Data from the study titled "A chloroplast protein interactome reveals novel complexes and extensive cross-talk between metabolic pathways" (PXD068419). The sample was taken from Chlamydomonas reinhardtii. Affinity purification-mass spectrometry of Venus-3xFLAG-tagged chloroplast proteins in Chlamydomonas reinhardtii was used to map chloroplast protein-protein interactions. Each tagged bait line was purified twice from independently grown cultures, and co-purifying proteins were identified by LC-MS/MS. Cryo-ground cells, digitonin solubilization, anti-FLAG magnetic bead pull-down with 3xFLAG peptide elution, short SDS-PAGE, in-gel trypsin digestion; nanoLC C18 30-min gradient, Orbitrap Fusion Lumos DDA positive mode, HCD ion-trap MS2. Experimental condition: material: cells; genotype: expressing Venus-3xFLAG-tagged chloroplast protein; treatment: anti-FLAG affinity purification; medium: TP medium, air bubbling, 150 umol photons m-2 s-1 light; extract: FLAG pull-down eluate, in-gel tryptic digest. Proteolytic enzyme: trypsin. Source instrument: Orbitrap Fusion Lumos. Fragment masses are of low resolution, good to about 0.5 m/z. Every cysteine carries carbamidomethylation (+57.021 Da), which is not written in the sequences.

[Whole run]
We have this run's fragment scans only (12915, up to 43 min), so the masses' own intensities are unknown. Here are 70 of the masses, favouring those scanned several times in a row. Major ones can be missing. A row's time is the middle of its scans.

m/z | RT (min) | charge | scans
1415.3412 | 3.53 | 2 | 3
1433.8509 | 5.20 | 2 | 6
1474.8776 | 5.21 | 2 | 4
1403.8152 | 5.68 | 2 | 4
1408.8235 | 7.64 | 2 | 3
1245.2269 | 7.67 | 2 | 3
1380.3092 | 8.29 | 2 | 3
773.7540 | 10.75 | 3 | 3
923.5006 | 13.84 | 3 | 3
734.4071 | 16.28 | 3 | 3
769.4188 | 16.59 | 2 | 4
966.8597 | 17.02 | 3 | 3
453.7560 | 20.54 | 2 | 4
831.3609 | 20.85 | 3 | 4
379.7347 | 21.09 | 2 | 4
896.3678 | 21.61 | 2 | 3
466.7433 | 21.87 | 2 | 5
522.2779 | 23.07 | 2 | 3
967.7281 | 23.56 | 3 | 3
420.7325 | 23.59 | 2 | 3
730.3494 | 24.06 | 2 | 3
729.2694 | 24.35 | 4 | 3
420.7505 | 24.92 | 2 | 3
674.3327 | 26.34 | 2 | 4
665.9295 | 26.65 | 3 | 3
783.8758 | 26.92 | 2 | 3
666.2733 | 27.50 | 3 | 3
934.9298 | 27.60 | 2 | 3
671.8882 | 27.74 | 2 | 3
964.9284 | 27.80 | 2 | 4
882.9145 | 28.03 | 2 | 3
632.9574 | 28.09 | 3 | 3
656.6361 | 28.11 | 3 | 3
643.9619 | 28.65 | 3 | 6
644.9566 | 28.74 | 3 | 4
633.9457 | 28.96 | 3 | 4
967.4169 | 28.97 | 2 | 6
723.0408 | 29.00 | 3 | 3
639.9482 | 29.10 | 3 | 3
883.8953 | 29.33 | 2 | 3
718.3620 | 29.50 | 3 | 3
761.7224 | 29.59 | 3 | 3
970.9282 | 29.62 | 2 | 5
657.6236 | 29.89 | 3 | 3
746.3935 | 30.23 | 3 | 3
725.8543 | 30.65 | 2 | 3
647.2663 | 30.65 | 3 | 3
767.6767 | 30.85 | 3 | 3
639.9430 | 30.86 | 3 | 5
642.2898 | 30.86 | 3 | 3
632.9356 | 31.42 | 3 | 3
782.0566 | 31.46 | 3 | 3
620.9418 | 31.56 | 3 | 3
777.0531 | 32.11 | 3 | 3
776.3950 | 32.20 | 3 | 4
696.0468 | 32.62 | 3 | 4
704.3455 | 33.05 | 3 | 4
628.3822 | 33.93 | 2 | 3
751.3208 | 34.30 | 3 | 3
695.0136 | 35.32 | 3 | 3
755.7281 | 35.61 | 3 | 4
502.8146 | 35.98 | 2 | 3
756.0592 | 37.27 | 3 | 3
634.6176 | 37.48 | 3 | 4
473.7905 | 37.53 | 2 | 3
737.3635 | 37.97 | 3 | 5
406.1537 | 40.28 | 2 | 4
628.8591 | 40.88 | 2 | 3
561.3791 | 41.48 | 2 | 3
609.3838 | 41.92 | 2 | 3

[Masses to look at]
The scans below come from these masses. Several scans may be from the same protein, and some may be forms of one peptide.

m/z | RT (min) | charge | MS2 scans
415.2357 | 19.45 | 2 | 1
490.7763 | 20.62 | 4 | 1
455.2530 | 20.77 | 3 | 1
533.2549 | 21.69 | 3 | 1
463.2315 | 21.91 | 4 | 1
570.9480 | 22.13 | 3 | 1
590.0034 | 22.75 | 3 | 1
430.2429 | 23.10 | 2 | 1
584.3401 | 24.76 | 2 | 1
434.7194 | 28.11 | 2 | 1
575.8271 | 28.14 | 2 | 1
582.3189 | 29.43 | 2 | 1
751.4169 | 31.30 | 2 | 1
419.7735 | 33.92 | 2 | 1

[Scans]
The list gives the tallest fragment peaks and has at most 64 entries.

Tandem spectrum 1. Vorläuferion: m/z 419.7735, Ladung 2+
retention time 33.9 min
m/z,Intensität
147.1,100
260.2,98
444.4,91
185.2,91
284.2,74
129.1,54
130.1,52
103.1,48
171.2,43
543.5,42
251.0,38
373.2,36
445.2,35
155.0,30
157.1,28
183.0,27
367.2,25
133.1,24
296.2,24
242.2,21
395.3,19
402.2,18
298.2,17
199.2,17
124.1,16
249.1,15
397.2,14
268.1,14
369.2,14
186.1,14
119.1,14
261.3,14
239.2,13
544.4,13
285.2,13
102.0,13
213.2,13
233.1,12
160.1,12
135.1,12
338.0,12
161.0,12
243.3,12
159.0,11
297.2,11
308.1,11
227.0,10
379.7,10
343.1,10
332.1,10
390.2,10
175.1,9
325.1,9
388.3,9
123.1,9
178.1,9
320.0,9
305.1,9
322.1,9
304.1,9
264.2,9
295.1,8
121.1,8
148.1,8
Annotation:
y1 147.1
y2 260.2
y3 373.2
y4 444.4
y5 543.5
b2 183.0
b3 296.2
b4 395.3
y1-H2O 129.1
y2-H2O 242.2
a2 155.0
y4 13C 445.2
y5 13C 544.4
What it could be:
1) [-17.0265]-QALVALLK | 99%
Source protein: Nucleoplasmin-like domain-containing protein (CHLRE_12g551050v5, A0A2K3D658)

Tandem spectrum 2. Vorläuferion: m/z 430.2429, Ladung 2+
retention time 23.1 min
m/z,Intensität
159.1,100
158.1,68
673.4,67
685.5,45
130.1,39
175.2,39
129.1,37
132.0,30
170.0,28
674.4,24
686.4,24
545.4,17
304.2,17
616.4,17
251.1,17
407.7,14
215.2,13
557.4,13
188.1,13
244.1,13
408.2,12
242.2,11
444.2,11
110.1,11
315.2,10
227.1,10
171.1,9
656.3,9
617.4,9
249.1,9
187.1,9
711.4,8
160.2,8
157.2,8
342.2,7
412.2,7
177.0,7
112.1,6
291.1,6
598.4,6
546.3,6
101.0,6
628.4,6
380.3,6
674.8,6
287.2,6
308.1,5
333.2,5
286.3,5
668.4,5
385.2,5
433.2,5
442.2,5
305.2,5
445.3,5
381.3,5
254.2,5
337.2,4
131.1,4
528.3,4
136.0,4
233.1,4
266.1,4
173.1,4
Annotation:
y1 175.2
y4 545.4
y5 616.4
y6 673.4
b2 244.1
b3 315.2
b4 444.2
b5 557.4
b6 685.5
y1-H2O 157.2
y2-NH3 286.3
y4-NH3 528.3
y5-H2O 598.4
b6-NH3 668.4
a3 287.2
y4 13C 546.3
y5 13C 617.4
y6 13C 674.4
b6 13C 686.4
What it could be:
1) WGAEIKR | 98%
Source protein: Dynein beta chain, flagellar outer arm (ODA4, Q39565)

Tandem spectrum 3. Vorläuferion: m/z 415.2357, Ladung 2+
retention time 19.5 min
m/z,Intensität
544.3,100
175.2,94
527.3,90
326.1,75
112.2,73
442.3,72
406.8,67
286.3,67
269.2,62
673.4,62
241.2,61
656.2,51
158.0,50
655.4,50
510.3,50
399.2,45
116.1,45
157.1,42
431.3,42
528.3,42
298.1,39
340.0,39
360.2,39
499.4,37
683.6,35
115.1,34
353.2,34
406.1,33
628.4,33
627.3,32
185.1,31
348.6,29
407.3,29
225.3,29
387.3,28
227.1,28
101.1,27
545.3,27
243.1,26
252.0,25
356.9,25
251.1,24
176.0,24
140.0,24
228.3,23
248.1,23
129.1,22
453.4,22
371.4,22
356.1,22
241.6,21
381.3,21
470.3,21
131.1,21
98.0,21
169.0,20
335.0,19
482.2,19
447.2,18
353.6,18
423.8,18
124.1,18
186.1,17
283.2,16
Annotation:
y1 175.2
y3 360.2
y4 431.3
y5 544.3
y6 673.4
b2 286.3
b3 399.2
b4 470.3
b5 527.3
b6 655.4
y1-H2O 157.1
b3-H2O 381.3
b4-NH3 453.4
a1 129.1
prec-H2O++ 406.1
b5 13C 528.3
y5 13C 545.3
What it could be:
1) RELAGQR | 99%
Source protein: MPN domain-containing protein (CHLRE_03g176651v5, A0A2K3DXF9)

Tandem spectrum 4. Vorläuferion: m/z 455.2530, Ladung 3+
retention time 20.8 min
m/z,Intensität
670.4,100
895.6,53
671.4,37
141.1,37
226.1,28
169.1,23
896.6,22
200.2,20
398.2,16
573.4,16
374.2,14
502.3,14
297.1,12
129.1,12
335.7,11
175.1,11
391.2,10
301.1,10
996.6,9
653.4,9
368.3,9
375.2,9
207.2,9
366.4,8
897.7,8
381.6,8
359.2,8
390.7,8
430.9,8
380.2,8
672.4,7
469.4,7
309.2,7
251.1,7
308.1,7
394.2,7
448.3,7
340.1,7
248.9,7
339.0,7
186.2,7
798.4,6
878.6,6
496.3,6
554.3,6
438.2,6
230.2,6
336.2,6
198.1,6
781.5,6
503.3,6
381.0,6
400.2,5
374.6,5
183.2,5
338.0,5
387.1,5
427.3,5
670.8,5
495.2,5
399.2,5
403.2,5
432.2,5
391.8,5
Annotation:
y1 175.1
y3 374.2
y4 502.3
y5 573.4
y6 670.4
y6++ 335.7
y7 798.4
y8 895.6
y8++ 448.3
y9 996.6
b2 169.1
b4 368.3
b5 469.4
a2 141.1
y4 13C 503.3
y8 13C 896.6
What it could be:
1) APAQTPQPAKAQR | 99%
Source protein: Nucleoplasmin-like domain-containing protein (CHLRE_12g551050v5, A0A2K3D658)

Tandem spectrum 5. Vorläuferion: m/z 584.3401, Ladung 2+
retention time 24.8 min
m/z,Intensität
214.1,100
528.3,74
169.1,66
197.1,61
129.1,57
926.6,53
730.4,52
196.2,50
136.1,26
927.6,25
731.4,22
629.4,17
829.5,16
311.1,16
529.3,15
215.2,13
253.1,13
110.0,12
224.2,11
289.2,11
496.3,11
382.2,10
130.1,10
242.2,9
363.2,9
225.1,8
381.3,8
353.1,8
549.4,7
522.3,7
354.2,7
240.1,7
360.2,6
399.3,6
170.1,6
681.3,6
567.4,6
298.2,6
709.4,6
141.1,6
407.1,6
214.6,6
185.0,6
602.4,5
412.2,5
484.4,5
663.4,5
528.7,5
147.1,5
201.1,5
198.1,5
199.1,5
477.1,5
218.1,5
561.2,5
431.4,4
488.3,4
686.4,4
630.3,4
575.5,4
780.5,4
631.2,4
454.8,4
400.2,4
Annotation:
y1 147.1
y2 218.1
y3 289.2
y4 360.2
y6 528.3
y7 629.4
y8 730.4
y9 829.5
y10 926.6
b2 242.2
y1-H2O 129.1
y2-NH3 201.1
b2-H2O 224.2
b5-NH3 522.3
a2 214.1
a3 311.1
a7 709.4
a8 780.5
prec-H2O++ 575.5
y7 13C 630.3
y8 13C 731.4
y10 13C 927.6
What it could be:
1) QIPVTTPAAAAK | 99%
Source protein: Nucleoplasmin-like domain-containing protein (CHLRE_12g551050v5, A0A2K3D658)

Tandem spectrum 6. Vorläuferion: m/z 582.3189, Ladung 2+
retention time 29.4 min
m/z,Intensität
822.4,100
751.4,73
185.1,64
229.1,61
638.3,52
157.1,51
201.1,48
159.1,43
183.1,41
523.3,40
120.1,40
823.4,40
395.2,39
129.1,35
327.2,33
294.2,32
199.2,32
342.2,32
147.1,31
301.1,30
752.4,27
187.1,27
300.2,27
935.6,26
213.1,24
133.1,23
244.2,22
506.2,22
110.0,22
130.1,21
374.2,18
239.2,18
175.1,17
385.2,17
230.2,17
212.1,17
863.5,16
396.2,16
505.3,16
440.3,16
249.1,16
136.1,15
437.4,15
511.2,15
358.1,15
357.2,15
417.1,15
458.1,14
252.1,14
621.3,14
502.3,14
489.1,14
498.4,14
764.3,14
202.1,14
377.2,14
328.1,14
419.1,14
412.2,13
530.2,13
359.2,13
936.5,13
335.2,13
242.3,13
Annotation:
y1 147.1
y2 294.2
y3 395.2
y4 523.3
y5 638.3
y6 751.4
y7 822.4
y8 935.6
b2 229.1
b3 342.2
y1-H2O 129.1
y3-H2O 377.2
y4-H2O 505.3
y5-NH3 621.3
a2 201.1
a4 385.2
a5 498.4
immonium F 120.1
y7 13C 823.4
y8 13C 936.5
What it could be:
1) LDIALDQTFK | 99%
Source protein: Nucleoplasmin-like domain-containing protein (CHLRE_12g551050v5, A0A2K3D658)

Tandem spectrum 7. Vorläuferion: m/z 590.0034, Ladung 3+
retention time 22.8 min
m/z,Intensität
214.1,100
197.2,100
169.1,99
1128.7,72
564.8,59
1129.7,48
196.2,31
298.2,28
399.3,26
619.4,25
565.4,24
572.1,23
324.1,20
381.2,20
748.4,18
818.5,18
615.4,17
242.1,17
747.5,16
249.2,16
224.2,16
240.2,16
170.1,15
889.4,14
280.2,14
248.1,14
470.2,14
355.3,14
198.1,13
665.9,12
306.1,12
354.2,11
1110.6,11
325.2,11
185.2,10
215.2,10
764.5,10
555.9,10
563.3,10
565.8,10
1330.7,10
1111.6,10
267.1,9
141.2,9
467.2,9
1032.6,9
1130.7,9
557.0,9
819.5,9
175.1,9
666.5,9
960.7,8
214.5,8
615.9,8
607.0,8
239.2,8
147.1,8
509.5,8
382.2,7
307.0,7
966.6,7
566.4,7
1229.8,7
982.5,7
Against scan 5, the neutral mass is about 600.32 Da heavier. The peaks in common include that scan's b2 and y1. Moved by the same mass: scan 5's y2 to 818.5 (y8 here), y3 to 889.4 (y9 here), y4 to 960.7 (y10 here), y6 to 1128.7 (y12 here), y7 to 1229.8 (y13 here).
Annotation:
y1 147.1
y2 248.1
y6 619.4
y7 747.5
y8 818.5
y9 889.4
y10 960.7
y12 1128.7
y12++ 564.8
y13 1229.8
y13++ 615.4
y14 1330.7
y14++ 665.9
b2 242.1
y12-H2O 1110.6
y12-H2O++ 555.9
b2-H2O 224.2
a2 214.1
y8 13C 819.5
y12 13C 1129.7
What it could be:
1) QIPVTTPAAAAKGGKETK | 99%
Source protein: Nucleoplasmin-like domain-containing protein (CHLRE_12g551050v5, A0A2K3D658)

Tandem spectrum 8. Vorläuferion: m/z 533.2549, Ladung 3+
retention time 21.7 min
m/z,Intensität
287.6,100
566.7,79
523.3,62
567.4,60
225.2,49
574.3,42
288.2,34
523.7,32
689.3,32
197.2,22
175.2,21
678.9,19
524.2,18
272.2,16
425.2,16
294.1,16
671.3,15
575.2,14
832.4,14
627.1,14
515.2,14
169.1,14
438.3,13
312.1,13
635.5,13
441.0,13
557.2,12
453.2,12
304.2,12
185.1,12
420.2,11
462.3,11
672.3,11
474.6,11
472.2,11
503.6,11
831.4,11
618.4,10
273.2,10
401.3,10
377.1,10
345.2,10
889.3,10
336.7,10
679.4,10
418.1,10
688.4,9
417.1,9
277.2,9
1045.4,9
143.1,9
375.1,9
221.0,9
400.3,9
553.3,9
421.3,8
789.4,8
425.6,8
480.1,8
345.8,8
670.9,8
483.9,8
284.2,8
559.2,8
Annotation:
y1 175.2
y2 304.2
y5 574.3
y5++ 287.6
y6 689.3
y7++ 425.2
y7+++ 284.2
y8++ 474.6
y9 1045.4
y9++ 523.3
y10++ 566.7
y11++ 635.5
y12++ 678.9
y12+++ 453.2
b6 553.3
b6++ 277.2
b8++ 375.1
y6-H2O 671.3
y5 13C 575.2
What it could be:
1) AGLSHSPVCN[+0.9840]GGRER | 99%
Source protein: LciB (Pmp1, Q0ZAI6)

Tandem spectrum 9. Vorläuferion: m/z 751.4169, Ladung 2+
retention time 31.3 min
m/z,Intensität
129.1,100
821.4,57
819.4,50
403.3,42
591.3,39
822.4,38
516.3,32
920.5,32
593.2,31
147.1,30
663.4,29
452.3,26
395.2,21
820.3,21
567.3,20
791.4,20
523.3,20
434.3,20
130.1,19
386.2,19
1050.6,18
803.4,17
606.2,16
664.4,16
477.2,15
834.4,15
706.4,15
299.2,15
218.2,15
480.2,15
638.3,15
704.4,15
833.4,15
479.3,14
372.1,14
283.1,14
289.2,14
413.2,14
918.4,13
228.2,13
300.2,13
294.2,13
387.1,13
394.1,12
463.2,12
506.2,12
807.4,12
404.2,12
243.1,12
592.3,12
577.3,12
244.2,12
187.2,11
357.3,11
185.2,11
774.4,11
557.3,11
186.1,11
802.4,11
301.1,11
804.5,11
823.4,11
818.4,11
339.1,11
Against scan 6, the neutral mass is about 338.20 Da heavier. Shared peaks include scan 6's y1, y2, y3, y4, y5 and y7. Moved by the same mass: that scan's b2 to 567.3 (b5 here).
Annotation:
y1 147.1
y2 294.2
y3 395.2
y4 523.3
y5 638.3
y7 822.4
y9 1050.6
b3 339.1
b4 452.3
b5 567.3
y1-H2O 129.1
b4-H2O 434.3
b6-NH3 663.4
b6-NH3 13C 664.4
y7 13C 823.4
What it could be:
1) [-17.0265]-QVKLDIALDQTFK | 99%
Source protein: Nucleoplasmin-like domain-containing protein (CHLRE_12g551050v5, A0A2K3D658)

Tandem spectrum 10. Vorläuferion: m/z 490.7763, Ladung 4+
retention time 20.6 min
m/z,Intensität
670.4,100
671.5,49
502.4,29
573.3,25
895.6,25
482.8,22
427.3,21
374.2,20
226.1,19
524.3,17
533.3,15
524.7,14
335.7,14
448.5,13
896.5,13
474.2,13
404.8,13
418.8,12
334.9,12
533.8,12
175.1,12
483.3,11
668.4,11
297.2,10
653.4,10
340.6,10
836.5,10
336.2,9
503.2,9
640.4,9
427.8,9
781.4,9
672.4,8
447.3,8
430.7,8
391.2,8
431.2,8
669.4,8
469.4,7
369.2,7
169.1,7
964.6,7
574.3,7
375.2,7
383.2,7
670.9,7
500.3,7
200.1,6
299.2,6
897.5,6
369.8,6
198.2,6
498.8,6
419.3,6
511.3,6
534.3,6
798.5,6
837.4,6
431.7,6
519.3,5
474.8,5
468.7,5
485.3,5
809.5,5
Against scan 4, the neutral mass is about 596.34 Da heavier. Recurring here: scan 4's y3, y4, y5, y6, y6++, y7, y8 and y8++. Shifted by that mass: scan 4's b4 to 964.6 (b10 here).
Annotation:
y1 175.1
y3 374.2
y4 502.4
y5 573.3
y6 670.4
y6++ 335.7
y7 798.5
y8 895.6
y8++ 448.5
y9++ 498.8
b5 500.3
b6++ 299.2
b7 668.4
b7++ 334.9
b8++ 383.2
b9 836.5
b9++ 418.8
b10 964.6
b10++ 482.8
b11++ 533.3
y4-NH3 485.3
y6-NH3 653.4
y7-NH3 781.4
b3-H2O 198.2
a7 640.4
y3 13C 375.2
y4 13C 503.2
y5 13C 574.3
b9 13C 837.4
y8 13C 896.5
What it could be:
1) AGSKRPAPAQTPQPAKAQR | 99%
Source protein: Nucleoplasmin-like domain-containing protein (CHLRE_12g551050v5, A0A2K3D658)

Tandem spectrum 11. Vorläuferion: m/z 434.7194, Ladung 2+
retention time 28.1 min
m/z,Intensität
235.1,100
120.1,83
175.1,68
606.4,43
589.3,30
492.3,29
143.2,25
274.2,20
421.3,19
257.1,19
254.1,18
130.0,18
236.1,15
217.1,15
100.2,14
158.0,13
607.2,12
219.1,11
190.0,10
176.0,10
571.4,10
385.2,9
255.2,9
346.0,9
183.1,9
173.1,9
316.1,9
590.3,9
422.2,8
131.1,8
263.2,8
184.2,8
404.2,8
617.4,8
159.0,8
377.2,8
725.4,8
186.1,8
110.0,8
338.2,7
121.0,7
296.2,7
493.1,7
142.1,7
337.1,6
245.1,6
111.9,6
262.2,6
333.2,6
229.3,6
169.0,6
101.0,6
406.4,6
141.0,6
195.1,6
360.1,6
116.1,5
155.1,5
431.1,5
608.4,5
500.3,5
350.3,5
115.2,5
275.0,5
Annotation:
y1 175.1
y2 274.2
y3 421.3
y4 492.3
y5 606.4
b2 263.2
b3 377.2
y2-NH3 257.1
y5-NH3 589.3
b2-H2O 245.1
b3-NH3 360.1
b4-NH3 431.1
a2 235.1
immonium F 120.1
y5-NH3 13C 590.3
y5 13C 607.2
What it could be:
1) DFNAFVR | 98%
Source protein: Chromatin-remodelling complex ATPase ISWI2 (CHLRE_12g508150v5, Q4JLR9)

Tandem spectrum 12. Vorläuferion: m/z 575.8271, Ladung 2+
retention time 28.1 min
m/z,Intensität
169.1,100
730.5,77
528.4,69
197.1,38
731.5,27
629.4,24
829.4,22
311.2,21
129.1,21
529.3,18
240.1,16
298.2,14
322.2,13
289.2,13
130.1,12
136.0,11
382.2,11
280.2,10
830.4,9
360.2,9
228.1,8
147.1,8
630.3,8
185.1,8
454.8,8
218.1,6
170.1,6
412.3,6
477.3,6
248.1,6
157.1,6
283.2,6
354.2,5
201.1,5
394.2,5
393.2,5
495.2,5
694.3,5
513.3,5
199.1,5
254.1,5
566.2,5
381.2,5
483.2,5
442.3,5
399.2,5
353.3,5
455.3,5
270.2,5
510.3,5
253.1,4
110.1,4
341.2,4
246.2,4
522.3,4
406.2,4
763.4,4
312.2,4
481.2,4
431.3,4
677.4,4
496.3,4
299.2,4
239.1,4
Compared with scan 5, this peptide measures about 17.03 Da lighter. The peaks in common include that scan's y1, y2, y3, y4, y6, y7, y8 and y9.
Annotation:
y1 147.1
y2 218.1
y3 289.2
y4 360.2
y5 431.3
y6 528.4
y7 629.4
y8 730.5
y9 829.4
b3 322.2
b5 522.3
y1-H2O 129.1
y2-NH3 201.1
y6-H2O 510.3
a2 197.1
a4 393.2
y6 13C 529.3
y7 13C 630.3
y8 13C 731.5
y9 13C 830.4
What it could be:
1) [-17.0265]-QIPVTTPAAAAK | 99%
Source protein: Nucleoplasmin-like domain-containing protein (CHLRE_12g551050v5, A0A2K3D658)

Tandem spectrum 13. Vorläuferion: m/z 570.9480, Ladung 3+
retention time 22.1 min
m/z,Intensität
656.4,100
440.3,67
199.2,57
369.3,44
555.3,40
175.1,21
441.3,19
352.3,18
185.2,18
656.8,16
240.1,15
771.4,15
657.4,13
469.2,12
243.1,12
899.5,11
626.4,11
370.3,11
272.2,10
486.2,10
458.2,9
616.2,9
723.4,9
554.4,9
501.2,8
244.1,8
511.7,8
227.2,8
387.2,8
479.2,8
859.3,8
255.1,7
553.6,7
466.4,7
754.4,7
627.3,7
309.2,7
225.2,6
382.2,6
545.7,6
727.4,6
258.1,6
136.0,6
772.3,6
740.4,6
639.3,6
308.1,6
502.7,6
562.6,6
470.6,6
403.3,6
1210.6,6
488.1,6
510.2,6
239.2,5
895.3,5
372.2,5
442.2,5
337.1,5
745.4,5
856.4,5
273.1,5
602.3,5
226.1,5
Annotation:
y1 175.1
y2 272.2
y3 369.3
y3++ 185.2
y4 440.3
y5 555.3
y6 626.4
y7 740.4
b2 227.2
b6 727.4
b7 856.4
b8++ 486.2
y2-NH3 255.1
y3-NH3 352.3
y7-NH3 723.4
a2 199.2
y3 13C 370.3
y4 13C 441.3
What it could be:
1) LIEKENEDNADAPPR | 99%
Source protein: Chromatin-remodelling complex ATPase ISWI2 (CHLRE_12g508150v5, Q4JLR9)

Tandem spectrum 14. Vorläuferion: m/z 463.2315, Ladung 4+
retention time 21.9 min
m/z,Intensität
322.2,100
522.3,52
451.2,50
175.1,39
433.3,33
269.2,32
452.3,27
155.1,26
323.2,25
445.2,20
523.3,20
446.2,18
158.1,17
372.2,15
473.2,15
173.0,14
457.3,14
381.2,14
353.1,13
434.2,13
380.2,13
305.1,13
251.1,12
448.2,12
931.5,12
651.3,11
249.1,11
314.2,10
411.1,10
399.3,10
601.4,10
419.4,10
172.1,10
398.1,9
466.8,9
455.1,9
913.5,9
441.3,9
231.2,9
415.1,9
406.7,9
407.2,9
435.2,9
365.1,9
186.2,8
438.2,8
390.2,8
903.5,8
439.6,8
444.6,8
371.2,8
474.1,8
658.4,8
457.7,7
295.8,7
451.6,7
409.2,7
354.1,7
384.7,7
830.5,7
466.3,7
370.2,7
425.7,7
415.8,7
Annotation:
y1 175.1
y2 322.2
y3 451.2
y4 522.3
y5 651.3
b4 372.2
b5 473.2
b6 601.4
b7 658.4
b8++ 380.2
b9 830.5
b9++ 415.8
b10 931.5
b10++ 466.3
y1-NH3 158.1
y2-NH3 305.1
y3-H2O 433.3
b9-H2O++ 406.7
b10-H2O 913.5
b10-H2O++ 457.3
y4 13C 523.3
What it could be:
1) GGKETKGTATPGNEAEFR | 99%
Source protein: Nucleoplasmin-like domain-containing protein (CHLRE_12g551050v5, A0A2K3D658)

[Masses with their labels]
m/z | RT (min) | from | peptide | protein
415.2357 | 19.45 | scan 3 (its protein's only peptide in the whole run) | RELAGQR | MPN domain-containing protein (A0A2K3DXF9) (rests on one peptide)
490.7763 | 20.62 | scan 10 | AGSKRPAPAQTPQPAKAQR | Nucleoplasmin-like domain-containing protein (A0A2K3D658)
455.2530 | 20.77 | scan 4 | APAQTPQPAKAQR | Nucleoplasmin-like domain-containing protein (A0A2K3D658)
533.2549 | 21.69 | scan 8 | AGLSHSPVCN[+0.9840]GGRER | Pmp1
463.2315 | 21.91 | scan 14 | GGKETKGTATPGNEAEFR | Nucleoplasmin-like domain-containing protein (A0A2K3D658)
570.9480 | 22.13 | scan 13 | LIEKENEDNADAPPR | Chromatin-remodelling complex ATPase ISWI2 (Q4JLR9)
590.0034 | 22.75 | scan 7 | QIPVTTPAAAAKGGKETK | Nucleoplasmin-like domain-containing protein (A0A2K3D658)
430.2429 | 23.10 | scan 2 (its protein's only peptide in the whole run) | WGAEIKR | ODA4 (rests on one peptide)
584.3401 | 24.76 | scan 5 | QIPVTTPAAAAK | Nucleoplasmin-like domain-containing protein (A0A2K3D658)
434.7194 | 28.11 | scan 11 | DFNAFVR | Chromatin-remodelling complex ATPase ISWI2 (Q4JLR9)
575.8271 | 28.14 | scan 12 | [-17.0265]-QIPVTTPAAAAK | Nucleoplasmin-like domain-containing protein (A0A2K3D658)
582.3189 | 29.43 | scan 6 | LDIALDQTFK | Nucleoplasmin-like domain-containing protein (A0A2K3D658)
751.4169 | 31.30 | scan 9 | [-17.0265]-QVKLDIALDQTFK | Nucleoplasmin-like domain-containing protein (A0A2K3D658)
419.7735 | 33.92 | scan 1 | [-17.0265]-QALVALLK | Nucleoplasmin-like domain-containing protein (A0A2K3D658)

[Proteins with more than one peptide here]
- Scans 1, 4, 5, 6, 7, 9, 10, 12 and 14: 8 peptides of Nucleoplasmin-like domain-containing protein (CHLRE_12g551050v5, A0A2K3D658). These scans cover residues 68-80, 238-256 and 288-325 of its 382 residues.
- Scans 11 and 13: 2 peptides of Chromatin-remodelling complex ATPase ISWI2 (CHLRE_12g508150v5, Q4JLR9). These scans cover residues 853-859 and 1008-1022 of its 1086 residues.